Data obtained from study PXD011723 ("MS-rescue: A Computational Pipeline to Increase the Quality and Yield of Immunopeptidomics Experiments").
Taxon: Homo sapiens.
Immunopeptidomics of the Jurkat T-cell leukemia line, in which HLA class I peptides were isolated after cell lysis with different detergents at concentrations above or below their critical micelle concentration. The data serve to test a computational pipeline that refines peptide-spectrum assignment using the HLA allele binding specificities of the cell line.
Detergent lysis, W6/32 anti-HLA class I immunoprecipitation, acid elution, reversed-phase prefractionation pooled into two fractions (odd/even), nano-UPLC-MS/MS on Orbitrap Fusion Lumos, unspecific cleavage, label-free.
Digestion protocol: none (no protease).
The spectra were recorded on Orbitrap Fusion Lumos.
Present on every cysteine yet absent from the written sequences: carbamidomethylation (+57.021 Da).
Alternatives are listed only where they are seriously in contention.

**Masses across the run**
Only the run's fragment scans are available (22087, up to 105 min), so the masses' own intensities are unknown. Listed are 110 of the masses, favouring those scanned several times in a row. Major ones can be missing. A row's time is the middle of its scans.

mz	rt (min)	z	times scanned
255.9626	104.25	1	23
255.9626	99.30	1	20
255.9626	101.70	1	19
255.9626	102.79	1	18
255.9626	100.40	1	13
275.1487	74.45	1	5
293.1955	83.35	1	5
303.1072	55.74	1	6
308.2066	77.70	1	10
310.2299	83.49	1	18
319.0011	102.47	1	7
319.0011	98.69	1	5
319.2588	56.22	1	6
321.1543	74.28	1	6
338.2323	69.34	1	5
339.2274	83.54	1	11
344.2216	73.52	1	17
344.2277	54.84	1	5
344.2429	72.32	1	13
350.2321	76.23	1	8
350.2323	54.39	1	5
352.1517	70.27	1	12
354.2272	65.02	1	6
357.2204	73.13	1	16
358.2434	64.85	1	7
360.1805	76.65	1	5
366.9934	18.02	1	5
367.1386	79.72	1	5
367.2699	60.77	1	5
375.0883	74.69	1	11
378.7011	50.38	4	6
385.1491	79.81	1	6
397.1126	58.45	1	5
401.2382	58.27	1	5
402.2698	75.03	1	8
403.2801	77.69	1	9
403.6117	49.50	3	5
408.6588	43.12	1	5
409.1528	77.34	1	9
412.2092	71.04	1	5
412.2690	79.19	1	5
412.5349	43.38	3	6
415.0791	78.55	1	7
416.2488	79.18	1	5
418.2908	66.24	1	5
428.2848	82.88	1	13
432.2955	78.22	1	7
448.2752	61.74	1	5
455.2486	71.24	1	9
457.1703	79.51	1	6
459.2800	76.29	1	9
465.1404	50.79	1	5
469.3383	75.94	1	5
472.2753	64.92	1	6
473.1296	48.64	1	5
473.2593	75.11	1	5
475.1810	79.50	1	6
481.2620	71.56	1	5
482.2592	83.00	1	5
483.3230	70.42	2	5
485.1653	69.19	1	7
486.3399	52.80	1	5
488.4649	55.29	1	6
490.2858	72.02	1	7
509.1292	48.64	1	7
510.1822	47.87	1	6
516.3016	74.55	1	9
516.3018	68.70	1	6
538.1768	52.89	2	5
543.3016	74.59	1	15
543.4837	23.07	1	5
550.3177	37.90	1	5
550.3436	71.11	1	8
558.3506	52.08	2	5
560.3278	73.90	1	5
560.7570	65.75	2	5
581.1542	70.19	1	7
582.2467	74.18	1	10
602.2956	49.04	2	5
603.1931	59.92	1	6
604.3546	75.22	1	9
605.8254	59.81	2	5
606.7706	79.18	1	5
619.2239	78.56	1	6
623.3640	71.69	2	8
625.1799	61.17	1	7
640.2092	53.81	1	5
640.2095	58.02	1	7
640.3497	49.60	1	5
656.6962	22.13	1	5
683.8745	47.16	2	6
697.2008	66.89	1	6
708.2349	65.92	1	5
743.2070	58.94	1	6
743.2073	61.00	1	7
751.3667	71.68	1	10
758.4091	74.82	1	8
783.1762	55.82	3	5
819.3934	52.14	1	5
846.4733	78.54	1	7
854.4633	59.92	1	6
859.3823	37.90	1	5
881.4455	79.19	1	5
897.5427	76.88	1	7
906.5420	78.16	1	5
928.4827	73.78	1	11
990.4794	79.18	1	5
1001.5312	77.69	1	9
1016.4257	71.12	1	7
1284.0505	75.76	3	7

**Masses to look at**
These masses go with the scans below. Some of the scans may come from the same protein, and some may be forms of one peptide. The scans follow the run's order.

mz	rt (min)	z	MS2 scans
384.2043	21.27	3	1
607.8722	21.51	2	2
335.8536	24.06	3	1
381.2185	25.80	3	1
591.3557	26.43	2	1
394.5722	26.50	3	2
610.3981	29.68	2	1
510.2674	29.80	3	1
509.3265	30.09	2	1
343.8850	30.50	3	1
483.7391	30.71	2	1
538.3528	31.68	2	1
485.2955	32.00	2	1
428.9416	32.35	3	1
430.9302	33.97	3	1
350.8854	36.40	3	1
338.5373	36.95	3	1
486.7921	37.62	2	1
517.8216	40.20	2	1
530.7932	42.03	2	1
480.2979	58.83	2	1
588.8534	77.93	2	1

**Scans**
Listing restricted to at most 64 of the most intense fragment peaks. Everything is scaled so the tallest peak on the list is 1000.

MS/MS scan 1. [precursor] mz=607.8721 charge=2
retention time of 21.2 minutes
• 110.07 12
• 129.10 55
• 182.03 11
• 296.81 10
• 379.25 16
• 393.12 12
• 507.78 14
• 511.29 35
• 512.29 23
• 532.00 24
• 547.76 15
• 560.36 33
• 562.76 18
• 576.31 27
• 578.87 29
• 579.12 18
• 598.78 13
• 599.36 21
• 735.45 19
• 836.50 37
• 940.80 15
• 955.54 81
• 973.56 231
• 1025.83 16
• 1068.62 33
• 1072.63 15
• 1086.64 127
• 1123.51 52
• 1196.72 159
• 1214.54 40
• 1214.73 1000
Sequence: KIHTGKKFQK [confident, 99%]
Peak annotations: y6 735.45; y7 +T 836.50; y8 +H 973.56; y9 +I 1086.64; b3 +KIH 379.25; b9 1068.62; y1-H2O 129.10; y8-H2O 955.54; prec-NH3^2 599.36; prec 1214.73; imm H 110.07

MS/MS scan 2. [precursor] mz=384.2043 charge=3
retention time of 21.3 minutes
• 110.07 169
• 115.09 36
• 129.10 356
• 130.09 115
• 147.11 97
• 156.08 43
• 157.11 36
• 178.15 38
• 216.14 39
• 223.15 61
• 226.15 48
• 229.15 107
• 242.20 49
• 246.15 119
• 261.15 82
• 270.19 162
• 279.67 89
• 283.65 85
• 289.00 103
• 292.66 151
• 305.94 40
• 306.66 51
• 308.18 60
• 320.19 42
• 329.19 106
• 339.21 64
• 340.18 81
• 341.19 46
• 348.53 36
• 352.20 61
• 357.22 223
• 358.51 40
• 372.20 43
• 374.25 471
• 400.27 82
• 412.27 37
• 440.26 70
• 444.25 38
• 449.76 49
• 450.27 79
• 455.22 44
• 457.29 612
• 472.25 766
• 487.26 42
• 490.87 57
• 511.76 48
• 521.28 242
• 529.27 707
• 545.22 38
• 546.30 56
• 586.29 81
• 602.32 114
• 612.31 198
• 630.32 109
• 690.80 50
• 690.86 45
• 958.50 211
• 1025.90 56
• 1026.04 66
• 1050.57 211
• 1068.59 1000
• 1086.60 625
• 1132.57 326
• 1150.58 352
Sequence: RLSDGTM(+15.99)ARK [confident, 99%]
Peak annotations: y1 +K 147.11; y3 +AR 374.25; y4 +M(+15.99) 521.28; y4^2 261.15; y6^2 +GT 340.18; b2 +RL 270.19; b3 +S 357.22; b4 +D 472.25; b5 +G 529.27; b6 +T 630.32; y1-H2O 129.10; y1-NH3 130.09; y4-CH4SO 457.29; y4-CH4SO^2 229.15; y6-CH4SO^2 308.18; b3-H2O 339.21; b4-NH3 455.22; b6-H2O 612.31; b6-H2O^2 306.66; a2 242.20; a4 444.25; a6 602.32

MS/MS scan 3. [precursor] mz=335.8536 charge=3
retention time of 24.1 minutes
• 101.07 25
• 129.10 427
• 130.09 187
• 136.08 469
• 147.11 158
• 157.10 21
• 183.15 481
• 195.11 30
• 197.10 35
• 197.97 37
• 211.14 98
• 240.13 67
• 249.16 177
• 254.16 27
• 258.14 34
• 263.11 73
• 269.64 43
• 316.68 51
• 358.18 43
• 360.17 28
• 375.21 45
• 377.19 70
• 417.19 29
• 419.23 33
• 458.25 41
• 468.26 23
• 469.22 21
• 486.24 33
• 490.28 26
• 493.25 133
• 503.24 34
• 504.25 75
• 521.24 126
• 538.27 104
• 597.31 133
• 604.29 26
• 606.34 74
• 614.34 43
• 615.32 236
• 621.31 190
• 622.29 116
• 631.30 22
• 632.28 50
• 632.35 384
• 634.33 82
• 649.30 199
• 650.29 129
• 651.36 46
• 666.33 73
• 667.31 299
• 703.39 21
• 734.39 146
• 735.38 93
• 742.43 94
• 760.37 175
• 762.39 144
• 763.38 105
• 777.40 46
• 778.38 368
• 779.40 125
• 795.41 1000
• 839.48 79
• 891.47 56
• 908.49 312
Sequence: PLYGRGSQK [confident, 99%]
Peak annotations: y1 +K 147.11; y4 +GSQ 419.23; y6 +GR 632.35; y6^2 316.68; y7 +Y 795.41; y8 +L 908.49; b2 +PL 211.14; y1-H2O 129.10; y1-NH3 130.09; y2-NH3 258.14; y6-H2O 614.34; y6-NH3 615.32; y7-H2O 777.40; y7-NH3 778.38; y8-NH3 891.47; a2 183.15; internal GRGS 358.18; internal YGR 377.19; internal LYGR 490.28; imm Q 101.07; imm Y 136.08

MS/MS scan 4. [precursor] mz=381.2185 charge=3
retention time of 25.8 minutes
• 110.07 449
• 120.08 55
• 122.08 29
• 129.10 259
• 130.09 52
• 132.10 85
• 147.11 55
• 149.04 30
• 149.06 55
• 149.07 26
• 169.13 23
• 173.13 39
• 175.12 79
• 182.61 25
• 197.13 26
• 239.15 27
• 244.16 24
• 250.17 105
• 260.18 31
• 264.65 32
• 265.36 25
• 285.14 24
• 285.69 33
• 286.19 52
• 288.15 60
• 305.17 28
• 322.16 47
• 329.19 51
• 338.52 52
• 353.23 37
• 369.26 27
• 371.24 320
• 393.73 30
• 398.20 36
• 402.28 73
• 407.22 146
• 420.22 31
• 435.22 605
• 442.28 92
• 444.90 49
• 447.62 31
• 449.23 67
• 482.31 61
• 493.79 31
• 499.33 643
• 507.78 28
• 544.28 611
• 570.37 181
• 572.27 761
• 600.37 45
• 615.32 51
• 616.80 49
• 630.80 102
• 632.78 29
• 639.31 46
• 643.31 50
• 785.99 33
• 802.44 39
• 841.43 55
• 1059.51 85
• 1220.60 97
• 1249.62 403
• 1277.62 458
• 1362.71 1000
Sequence: RMFHAPVRK [confident, 99%]
Peak annotations: y1 +K 147.11; y3 +VR 402.28; y4 +P 499.33; y4^2 250.17; y5 +A 570.37; y5^2 285.69; b2 +RM 288.15; b3 +F 435.22; b4 +H 572.27; b5 +A 643.31; b5^2 322.16; b7^2 +PV 420.22; y1-H2O 129.10; y1-NH3 130.09; y2-NH3 286.19; y4-NH3 482.31; a3 407.22; a4 544.28; a5 615.32; internal PV-CO 169.13; internal PV 197.13; internal PVR 353.23; imm H 110.07; imm F 120.08

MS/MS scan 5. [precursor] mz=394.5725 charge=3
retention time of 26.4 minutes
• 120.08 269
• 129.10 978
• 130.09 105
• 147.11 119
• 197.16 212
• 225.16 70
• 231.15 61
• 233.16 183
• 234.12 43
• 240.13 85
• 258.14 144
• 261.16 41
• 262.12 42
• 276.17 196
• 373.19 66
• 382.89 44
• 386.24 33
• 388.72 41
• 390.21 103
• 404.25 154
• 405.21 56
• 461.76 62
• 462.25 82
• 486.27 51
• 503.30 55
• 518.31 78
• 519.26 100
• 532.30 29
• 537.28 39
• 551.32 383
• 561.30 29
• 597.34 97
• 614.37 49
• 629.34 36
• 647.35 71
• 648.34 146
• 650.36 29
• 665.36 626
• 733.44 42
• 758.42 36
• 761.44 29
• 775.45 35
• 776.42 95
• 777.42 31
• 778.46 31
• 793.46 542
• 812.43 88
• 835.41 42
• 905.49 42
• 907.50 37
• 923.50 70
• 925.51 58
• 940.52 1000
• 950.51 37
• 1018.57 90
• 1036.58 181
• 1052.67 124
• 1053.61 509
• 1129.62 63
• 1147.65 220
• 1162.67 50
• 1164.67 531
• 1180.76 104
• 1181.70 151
Sequence: KIFKNFKEK [confident, 99%]
Peak annotations: y1 +K 147.11; y3 +KE 404.25; y4 +F 551.32; y5 +N 665.36; y6 +K 793.46; y7 +F 940.52; y8 +I 1053.61; b6 778.46; b8^2 +KE 518.31; y1-H2O 129.10; y1-NH3 130.09; y2-H2O 258.14; y3-H2O 386.24; y5-H2O 647.35; y5-NH3 648.34; y6-H2O 775.45; y6-NH3 776.42; y6-NH3^2 388.72; y7-NH3 923.50; y7-H2O^2 461.76; y7-NH3^2 462.25; y8-NH3 1036.58; b2-NH3 225.16; b5-NH3 614.37; b6-NH3 761.44; b8-NH3 1018.57; prec 1181.70; internal IF-CO 233.16; internal NF-CO 234.12; internal IF 261.16; internal NF 262.12; internal FK 276.17; internal FKN 390.21; internal FKE 405.21; internal IFKN 503.30; internal NFKE 519.26; internal FKNF 537.28; imm F 120.08

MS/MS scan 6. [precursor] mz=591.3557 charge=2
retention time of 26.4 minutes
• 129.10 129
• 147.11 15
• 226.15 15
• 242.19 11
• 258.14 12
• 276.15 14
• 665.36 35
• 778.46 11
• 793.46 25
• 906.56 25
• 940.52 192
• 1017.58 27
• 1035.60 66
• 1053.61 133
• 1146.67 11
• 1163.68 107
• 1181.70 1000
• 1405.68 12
The same neutral mass as scan 5, at another charge and at about the same time. Shared peaks include that scan's b6, y1, y5, y6, y7 and y8.
Sequence: KIFKNFKEK [confident, 99%]
Peak annotations: y1 +K 147.11; y2 +E 276.15; y5 +NFK 665.36; y6 +K 793.46; y7 +F 940.52; y8 +I 1053.61; b2 +KI 242.19; b6 778.46; b7 +K 906.56; b8 +E 1035.60; y1-H2O 129.10; y2-H2O 258.14; b8-H2O 1017.58; prec 1181.70

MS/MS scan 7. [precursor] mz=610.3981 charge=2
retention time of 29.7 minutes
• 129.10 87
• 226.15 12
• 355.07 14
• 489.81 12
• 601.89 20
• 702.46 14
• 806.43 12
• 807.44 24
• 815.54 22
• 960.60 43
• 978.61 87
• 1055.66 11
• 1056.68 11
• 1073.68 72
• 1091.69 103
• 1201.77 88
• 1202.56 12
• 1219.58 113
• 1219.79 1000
Sequence: KLYLSRAKLK [confident, 99%]
Peak annotations: y6 702.46; y7 +L 815.54; y8 +Y 978.61; y8^2 489.81; y9 +L 1091.69; b8 960.60; b9 +L 1073.68; y1-H2O 129.10; b9-H2O 1055.66; prec-NH3^2 601.89; prec 1219.79

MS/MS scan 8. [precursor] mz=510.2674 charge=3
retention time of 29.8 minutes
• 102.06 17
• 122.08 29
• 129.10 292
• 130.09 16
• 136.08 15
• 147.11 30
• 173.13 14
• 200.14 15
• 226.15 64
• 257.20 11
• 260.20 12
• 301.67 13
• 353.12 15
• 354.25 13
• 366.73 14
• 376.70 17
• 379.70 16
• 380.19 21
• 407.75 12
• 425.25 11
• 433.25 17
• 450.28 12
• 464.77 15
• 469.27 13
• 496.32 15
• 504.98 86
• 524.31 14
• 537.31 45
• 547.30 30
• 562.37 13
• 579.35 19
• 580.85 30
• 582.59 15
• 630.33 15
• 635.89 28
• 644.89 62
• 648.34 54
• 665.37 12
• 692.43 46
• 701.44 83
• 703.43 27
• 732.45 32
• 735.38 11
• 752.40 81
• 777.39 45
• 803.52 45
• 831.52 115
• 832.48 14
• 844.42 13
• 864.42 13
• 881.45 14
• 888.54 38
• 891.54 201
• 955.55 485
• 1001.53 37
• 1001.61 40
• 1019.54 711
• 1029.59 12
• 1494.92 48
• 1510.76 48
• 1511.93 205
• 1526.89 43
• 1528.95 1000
Sequence: RLYNTESQSFRK [probable, 90%]
Peak annotations: y1 +K 147.11; y3 +FR 450.28; y4 +S 537.31; y5 +Q 665.37; y6 +S 752.40; y6^2 376.70; y7 +E 881.45; b3 +RLY 433.25; b4 +N 547.30; b5 +T 648.34; b6 +E 777.39; b7 +S 864.42; y1-H2O 129.10; y1-NH3 130.09; y6-NH3 735.38; b5-H2O 630.33; b6-H2O^2 380.19; imm E 102.06; imm Y 136.08

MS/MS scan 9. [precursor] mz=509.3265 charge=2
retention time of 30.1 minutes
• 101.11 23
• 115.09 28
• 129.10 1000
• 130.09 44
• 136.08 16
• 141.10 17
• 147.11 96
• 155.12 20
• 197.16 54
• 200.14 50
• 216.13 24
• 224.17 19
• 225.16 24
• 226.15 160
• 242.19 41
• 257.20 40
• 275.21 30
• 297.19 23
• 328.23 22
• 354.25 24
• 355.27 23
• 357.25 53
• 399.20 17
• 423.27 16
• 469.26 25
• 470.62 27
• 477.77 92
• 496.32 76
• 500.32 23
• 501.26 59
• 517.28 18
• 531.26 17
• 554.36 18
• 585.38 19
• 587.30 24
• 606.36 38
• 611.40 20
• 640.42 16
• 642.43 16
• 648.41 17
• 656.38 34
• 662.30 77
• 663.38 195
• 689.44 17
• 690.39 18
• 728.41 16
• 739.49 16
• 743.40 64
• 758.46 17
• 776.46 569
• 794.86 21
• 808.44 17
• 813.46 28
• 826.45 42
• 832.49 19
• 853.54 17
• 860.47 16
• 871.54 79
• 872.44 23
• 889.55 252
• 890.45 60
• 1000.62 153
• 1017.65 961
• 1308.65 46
Sequence: KIIGPFSKK [confident, 99%]
Peak annotations: y1 +K 147.11; y2 +K 275.21; y5 +PFS 606.36; y6 +G 663.38; y7 +I 776.46; y8 +I 889.55; b2 +KI 242.19; b3 +I 355.27; b8 871.54; y1-H2O 129.10; y1-NH3 130.09; y2-H2O 257.20; y7-H2O 758.46; b2-H2O 224.17; b2-NH3 225.16; a1 101.11; prec-H2O^2 500.32; prec 1017.65

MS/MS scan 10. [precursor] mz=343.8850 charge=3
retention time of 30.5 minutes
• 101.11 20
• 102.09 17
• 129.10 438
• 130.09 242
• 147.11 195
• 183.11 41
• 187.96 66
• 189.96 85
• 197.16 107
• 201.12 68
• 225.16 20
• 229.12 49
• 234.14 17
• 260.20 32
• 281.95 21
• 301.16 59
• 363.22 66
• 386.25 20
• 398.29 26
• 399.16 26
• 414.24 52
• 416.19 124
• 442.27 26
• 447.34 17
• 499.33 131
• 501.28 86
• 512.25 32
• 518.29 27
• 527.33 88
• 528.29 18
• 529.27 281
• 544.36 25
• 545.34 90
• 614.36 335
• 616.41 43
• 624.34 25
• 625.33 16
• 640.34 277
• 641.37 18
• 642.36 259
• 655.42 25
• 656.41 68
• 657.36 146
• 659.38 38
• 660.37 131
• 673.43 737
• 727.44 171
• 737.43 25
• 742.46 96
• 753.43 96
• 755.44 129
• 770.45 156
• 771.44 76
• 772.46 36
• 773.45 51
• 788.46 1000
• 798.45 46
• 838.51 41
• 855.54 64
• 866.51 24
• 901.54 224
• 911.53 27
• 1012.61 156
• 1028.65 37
Sequence: KLDGSRLIK [likely, 80%] or KLDGRSLIK [unlikely, 15%]
More than one peptide fits the precursor and some of the fragments.
Peak annotations (top candidate): y1 +K 147.11; y2 +I 260.20; y5 +SRL 616.41; y6 +G 673.43; y7 +D 788.46; y8 +L 901.54; b7 770.45; b8^2 +I 442.27; y1-H2O 129.10; y1-NH3 130.09; y6-H2O 655.42; y6-NH3 656.41; y7-NH3 771.44; b2-NH3 225.16; b6-NH3 640.34; b7-NH3 753.43; b8-NH3 866.51; a1 101.11; a7 742.46; internal LD-CO 201.12; internal LD 229.12; internal GSR 301.16; internal GSRL 414.24; internal DGSR 416.19

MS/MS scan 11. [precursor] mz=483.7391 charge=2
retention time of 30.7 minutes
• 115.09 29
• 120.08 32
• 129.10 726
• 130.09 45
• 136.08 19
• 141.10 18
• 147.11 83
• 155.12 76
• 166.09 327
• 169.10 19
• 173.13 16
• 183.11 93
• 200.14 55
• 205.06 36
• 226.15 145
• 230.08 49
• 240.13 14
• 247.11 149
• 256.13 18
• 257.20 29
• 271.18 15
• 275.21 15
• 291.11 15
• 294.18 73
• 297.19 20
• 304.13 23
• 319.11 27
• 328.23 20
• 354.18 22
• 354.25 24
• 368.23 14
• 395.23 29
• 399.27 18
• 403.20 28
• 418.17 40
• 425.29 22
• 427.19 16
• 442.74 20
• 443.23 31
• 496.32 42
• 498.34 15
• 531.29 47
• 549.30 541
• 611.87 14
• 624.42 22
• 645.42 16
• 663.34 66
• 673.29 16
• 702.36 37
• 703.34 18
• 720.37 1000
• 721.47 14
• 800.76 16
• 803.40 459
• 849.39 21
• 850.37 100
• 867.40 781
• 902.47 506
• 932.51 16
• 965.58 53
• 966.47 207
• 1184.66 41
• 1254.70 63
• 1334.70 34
Sequence: VM(+15.99)GNPGTFK [confident, 99%]
Peak annotations: y1 +K 147.11; y2 +F 294.18; y3 +T 395.23; y5 +PG 549.30; y6 +N 663.34; y7 +G 720.37; y8 +M(+15.99) 867.40; b2 +VM(+15.99) 247.11; b3 +G 304.13; b4 +N 418.17; b7 +PGT 673.29; y1-H2O 129.10; y1-NH3 130.09; y5-H2O 531.29; y7-H2O 702.36; y7-NH3 703.34; y8-CH4SO 803.40; y8-H2O 849.39; y8-NH3 850.37; b2-CH4SO 183.11; b3-CH4SO 240.13; b4-CH4SO 354.18; prec 966.47; internal M(+15.99)G 205.06; internal PGT 256.13; internal M(+15.99)GN 319.11; internal PGTF 403.20; imm F 120.08

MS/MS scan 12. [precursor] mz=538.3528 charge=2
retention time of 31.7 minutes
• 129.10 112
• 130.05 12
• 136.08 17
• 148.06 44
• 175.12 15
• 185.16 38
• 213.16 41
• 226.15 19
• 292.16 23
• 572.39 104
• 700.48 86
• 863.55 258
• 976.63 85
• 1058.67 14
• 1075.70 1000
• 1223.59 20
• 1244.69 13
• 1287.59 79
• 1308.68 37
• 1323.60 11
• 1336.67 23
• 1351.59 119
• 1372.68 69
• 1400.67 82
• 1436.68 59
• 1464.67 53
Sequence: VLYKGVLKR [confident, 99%]
Peak annotations: y1 +R 175.12; y5 572.39; y6 +K 700.48; y7 +Y 863.55; y8 +L 976.63; b2 +VL 213.16; a2 185.16; prec 1075.70; imm Y 136.08

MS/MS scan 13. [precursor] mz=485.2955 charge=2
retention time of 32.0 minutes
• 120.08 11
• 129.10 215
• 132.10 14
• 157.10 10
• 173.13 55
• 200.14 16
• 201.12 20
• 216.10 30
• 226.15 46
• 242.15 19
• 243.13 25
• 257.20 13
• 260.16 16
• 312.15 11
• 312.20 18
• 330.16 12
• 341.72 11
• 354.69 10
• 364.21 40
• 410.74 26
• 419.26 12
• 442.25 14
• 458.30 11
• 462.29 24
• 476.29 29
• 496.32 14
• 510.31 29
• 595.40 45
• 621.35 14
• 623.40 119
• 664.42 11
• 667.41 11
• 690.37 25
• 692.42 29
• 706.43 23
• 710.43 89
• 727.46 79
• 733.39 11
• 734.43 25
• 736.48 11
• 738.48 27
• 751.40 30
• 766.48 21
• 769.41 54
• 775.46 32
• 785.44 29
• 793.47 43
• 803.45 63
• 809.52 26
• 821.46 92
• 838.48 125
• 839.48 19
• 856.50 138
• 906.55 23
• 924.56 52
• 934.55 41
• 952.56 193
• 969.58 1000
Sequence: GPRKALSQL [probable, 95%]
Peak annotations: y1 +L 132.10; y2 +Q 260.16; b5 510.31; b6 +L 623.40; b6^2 312.20; b7 +S 710.43; b8 +Q 838.48; y2-H2O 242.15; y2-NH3 243.13; y3-NH3 330.16; b7-H2O 692.42; b8-NH3 821.46; b8-H2O^2 410.74; a6 595.40; prec-H2O^2 476.29; prec 969.58

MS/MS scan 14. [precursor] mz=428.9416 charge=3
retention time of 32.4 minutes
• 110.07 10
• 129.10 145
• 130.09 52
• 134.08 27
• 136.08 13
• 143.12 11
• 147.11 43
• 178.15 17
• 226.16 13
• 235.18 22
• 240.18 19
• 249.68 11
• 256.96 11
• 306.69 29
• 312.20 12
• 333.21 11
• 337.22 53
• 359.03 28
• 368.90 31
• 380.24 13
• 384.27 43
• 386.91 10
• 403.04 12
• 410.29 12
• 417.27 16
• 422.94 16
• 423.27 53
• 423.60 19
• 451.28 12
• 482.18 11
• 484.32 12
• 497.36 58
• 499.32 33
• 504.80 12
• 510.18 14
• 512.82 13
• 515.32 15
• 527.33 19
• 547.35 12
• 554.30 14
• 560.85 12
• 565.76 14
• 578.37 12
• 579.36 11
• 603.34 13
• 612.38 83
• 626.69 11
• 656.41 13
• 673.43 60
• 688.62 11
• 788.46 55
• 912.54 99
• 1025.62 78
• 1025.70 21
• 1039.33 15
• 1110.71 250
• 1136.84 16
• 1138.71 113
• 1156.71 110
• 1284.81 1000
Sequence: RVKLDGSRLIK [confident, 99%]
Peak annotations: y1 +K 147.11; y6 673.43; y6^2 337.22; y7 +D 788.46; y8^2 +L 451.28; y9^2 +K 515.32; b3 +RVK 384.27; b4 +L 497.36; b5 +D 612.38; b5^2 306.69; b8 +GSR 912.54; b9 +L 1025.62; b10 +I 1138.71; y1-H2O 129.10; y1-NH3 130.09; y6-NH3 656.41; y10-H2O 1110.71; b4-H2O^2 240.18; b9-NH3^2 504.80; b10-H2O^2 560.85; prec-H2O^3 422.94; prec-NH3^3 423.27; prec 1284.81

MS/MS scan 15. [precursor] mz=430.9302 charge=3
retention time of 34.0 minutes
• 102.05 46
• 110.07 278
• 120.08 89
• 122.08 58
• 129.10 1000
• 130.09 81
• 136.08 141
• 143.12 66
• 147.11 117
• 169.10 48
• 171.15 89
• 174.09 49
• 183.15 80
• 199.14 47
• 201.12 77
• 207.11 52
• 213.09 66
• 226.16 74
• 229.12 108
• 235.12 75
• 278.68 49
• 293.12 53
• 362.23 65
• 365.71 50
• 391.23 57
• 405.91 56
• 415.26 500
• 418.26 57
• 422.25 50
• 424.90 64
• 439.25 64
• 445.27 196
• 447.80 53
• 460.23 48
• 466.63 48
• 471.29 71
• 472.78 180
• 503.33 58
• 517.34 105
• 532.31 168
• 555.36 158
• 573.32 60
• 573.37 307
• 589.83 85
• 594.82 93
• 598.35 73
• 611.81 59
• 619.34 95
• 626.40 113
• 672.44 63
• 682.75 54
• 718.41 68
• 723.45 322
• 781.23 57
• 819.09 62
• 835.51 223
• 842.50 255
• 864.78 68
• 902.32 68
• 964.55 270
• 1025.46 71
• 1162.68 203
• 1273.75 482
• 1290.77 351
Sequence: KVVEYVKGLQK [confident, 99%]
Peak annotations: y1 +K 147.11; y4 +GLQ 445.27; y5 +K 573.37; y6 +V 672.44; y7 +Y 835.51; y7^2 418.26; y8 +E 964.55; y9^2 +V 532.31; y10 +V 1162.68; b5 619.34; b6 +V 718.41; y1-H2O 129.10; y1-NH3 130.09; y5-NH3^2 278.68; b4-NH3 439.25; prec 1290.77; internal YVK 391.23; imm E 102.05; imm Y 136.08

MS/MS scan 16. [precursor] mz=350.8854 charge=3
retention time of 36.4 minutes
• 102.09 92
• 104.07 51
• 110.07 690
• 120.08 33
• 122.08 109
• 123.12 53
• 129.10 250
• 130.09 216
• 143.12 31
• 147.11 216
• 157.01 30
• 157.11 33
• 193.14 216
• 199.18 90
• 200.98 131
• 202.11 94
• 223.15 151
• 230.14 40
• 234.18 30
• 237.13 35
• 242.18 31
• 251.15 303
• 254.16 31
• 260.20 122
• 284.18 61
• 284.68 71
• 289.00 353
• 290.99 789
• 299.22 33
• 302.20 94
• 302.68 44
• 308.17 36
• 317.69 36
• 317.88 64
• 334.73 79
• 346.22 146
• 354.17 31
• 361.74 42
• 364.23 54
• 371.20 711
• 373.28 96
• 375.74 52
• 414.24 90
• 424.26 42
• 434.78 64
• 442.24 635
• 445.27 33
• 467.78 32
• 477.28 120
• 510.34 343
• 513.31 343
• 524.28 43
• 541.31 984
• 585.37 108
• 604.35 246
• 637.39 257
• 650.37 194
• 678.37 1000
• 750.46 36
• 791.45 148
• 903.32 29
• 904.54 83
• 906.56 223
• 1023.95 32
Sequence: RVDAVHLLK [confident, 99%]
Peak annotations: y1 +K 147.11; y2 +L 260.20; y3 +L 373.28; y4 +H 510.34; b3 +RVD 371.20; b4 +A 442.24; b5 +V 541.31; b6 +H 678.37; b7 +L 791.45; y1-H2O 129.10; y1-NH3 130.09; y2-H2O 242.18; b2-NH3^2 120.08; b3-NH3 354.17; b5-NH3 524.28; a4 414.24; a5 513.31; a6 650.37; internal HL-CO 223.15; internal VH 237.13; internal HL 251.15; internal AVH 308.17; internal HLL 364.23; imm H 110.07

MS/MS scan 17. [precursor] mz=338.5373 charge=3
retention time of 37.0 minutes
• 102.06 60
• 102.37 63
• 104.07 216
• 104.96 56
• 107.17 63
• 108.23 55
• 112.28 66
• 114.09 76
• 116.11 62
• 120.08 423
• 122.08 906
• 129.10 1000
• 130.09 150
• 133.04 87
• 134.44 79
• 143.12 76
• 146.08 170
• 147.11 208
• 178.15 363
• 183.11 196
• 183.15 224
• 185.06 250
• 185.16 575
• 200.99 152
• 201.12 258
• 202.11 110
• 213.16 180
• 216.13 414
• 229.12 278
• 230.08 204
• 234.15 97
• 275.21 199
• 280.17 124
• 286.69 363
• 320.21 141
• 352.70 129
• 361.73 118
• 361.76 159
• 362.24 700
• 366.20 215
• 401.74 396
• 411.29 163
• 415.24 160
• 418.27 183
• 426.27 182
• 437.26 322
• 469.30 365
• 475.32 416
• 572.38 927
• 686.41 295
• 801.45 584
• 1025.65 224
Sequence: VLDNPLSKK [confident, 99%]
Peak annotations: y1 +K 147.11; y2 +K 275.21; y3 +S 362.24; y4 +L 475.32; y5 +P 572.38; y5^2 286.69; y6 +N 686.41; y7 +D 801.45; b2 +VL 213.16; y1-H2O 129.10; y1-NH3 130.09; a2 185.16; internal PLSK 426.27

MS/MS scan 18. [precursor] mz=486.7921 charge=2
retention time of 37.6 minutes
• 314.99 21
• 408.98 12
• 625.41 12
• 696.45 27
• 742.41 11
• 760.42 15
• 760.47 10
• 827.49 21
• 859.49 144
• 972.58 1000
Sequence: GAMAVRRVL [possible, 60%]
Peak annotations: b7 742.41; y5-NH3 625.41; y6-NH3 696.45; y7-NH3 827.49; prec 972.58

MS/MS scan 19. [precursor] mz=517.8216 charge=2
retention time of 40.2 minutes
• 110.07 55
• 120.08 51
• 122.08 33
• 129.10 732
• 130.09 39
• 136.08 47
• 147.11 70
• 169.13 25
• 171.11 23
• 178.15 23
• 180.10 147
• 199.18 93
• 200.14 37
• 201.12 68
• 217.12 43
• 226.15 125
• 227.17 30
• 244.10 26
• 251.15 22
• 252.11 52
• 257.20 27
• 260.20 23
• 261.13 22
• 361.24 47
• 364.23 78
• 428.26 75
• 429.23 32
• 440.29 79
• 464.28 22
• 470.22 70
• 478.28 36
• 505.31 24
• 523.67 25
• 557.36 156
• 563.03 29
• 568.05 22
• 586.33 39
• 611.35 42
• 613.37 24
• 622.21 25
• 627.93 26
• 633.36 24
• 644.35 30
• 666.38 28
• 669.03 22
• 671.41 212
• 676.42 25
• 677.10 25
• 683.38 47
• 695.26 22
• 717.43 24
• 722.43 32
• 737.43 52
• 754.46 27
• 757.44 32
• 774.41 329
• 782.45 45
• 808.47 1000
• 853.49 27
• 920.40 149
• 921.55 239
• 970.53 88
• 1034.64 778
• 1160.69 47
Sequence: ILHNPVTLK [confident, 99%]
Peak annotations: y1 +K 147.11; y2 +L 260.20; y3 +T 361.24; y5 +PV 557.36; y6 +N 671.41; y7 +H 808.47; y8 +L 921.55; b2 +IL 227.17; b3 +H 364.23; b4 +N 478.28; y1-H2O 129.10; y1-NH3 130.09; b7-H2O 757.44; a2 199.18; prec 1034.64; imm H 110.07

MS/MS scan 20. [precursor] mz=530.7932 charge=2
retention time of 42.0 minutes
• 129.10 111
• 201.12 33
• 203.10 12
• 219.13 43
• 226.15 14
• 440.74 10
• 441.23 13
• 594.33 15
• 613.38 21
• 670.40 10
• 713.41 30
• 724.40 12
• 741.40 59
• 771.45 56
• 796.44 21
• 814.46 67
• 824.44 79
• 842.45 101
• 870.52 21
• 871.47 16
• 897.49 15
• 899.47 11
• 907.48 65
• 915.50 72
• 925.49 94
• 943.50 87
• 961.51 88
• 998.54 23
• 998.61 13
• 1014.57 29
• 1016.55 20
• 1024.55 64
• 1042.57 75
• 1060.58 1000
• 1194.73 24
Sequence: (-17.03)-QPKRTFTTV [confident, 99%]
Peak annotations: y2 +TV 219.13; y6 724.40; b5 594.33; b6 +F 741.40; b7 +T 842.45; b8 +T 943.50; y2-H2O 201.12; b7-H2O 824.44; b8-H2O 925.49; a6 713.41; a7 814.46; a8 915.50; prec 1060.58

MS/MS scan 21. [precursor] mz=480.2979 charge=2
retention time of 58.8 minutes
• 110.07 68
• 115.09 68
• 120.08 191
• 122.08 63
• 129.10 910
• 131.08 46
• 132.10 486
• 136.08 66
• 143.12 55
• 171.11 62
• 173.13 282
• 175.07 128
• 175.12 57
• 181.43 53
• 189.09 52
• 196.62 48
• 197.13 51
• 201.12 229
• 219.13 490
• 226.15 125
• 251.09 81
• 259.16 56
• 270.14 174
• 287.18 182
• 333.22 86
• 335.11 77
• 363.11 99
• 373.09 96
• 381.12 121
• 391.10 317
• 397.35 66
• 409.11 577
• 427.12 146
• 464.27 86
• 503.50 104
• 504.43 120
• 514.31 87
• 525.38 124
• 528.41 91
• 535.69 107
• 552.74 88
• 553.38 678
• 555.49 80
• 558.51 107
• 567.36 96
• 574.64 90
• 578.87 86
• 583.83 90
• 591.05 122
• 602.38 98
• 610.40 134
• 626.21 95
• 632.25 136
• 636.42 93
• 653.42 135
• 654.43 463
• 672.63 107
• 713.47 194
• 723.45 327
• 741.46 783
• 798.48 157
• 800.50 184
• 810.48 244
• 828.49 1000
Sequence: AVRLITSSL [probable, 90%]
Peak annotations: y1 +L 132.10; y2 +S 219.13; b2 +AV 171.11; b5 +RLI 553.38; b6 +T 654.43; b7 +S 741.46; b8 +S 828.49; y2-H2O 201.12; b6-H2O 636.42; b7-H2O 723.45; b8-H2O 810.48; a2 143.12; a5 525.38; a7 713.47; a8 800.50; internal SS 175.07; internal TS 189.09

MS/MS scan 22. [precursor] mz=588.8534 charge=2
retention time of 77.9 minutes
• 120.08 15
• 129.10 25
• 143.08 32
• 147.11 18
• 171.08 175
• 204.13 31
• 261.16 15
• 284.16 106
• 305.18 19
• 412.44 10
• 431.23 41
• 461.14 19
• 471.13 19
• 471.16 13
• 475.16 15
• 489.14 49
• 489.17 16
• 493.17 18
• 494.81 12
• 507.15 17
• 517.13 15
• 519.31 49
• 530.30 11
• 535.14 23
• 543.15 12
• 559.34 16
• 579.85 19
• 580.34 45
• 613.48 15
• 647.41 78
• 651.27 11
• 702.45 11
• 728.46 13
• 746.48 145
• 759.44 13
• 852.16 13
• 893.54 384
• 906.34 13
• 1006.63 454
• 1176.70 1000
Sequence: (+42.01)-QIFVKTLTGK [confident, 99%]
Peak annotations: y1 +K 147.11; y2 +G 204.13; y3 +T 305.18; y5 +TL 519.31; y6 +K 647.41; y7 +V 746.48; y8 +F 893.54; y9 +I 1006.63; b1 +(+42.01)-Q 171.08; b2 +I 284.16; b3 +F 431.23; b4 +V 530.30; b6 +KT 759.44; y1-H2O 129.10; y7-H2O 728.46; y9-H2O^2 494.81; a1 143.08; prec-H2O^2 579.85; prec-NH3^2 580.34; prec 1176.70; internal IF 261.16; imm F 120.08

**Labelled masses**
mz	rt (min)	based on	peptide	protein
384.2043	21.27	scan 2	RLSDGTM(+15.99)ARK	DNMT1
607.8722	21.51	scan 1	KIHTGKKFQK	ZNF195
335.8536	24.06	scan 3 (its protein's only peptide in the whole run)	PLYGRGSQK	RNF5 (rests on one peptide)
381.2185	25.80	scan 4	RMFHAPVRK	ADNP2
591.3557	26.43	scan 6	KIFKNFKEK	COPB2
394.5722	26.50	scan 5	KIFKNFKEK	COPB2
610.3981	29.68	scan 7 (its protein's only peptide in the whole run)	KLYLSRAKLK	ORAI1 (or a close relative) (rests on one peptide)
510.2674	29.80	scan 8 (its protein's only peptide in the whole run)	RLYNTESQSFRK	DTL (rests on one peptide)
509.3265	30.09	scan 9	KIIGPFSKK	AGTPBP1
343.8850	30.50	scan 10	KLDGSRLIK (uncertain)	RPS7, if the peptide is right
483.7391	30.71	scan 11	VM(+15.99)GNPGTFK	RMDN1
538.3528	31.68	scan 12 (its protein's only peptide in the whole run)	VLYKGVLKR	NEPRO (rests on one peptide)
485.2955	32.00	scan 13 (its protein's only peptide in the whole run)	GPRKALSQL	ZNF287 (or a close relative) (rests on one peptide)
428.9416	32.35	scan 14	RVKLDGSRLIK	RPS7
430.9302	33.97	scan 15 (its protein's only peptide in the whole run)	KVVEYVKGLQK	RABGGTB (rests on one peptide)
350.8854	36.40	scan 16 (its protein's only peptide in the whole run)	RVDAVHLLK	RBM12 (rests on one peptide)
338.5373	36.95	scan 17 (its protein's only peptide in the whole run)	VLDNPLSKK	SEC24C (rests on one peptide)
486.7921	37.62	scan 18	GAMAVRRVL (uncertain)	TCP1, if the peptide is right
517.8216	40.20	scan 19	ILHNPVTLK	DDX56
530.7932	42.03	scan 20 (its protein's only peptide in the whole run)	(-17.03)-QPKRTFTTV	CLIP3 (rests on one peptide)
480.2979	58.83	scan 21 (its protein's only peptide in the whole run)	AVRLITSSL	CLPX (rests on one peptide)
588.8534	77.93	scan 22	(+42.01)-QIFVKTLTGK	UBA52 (or a close relative)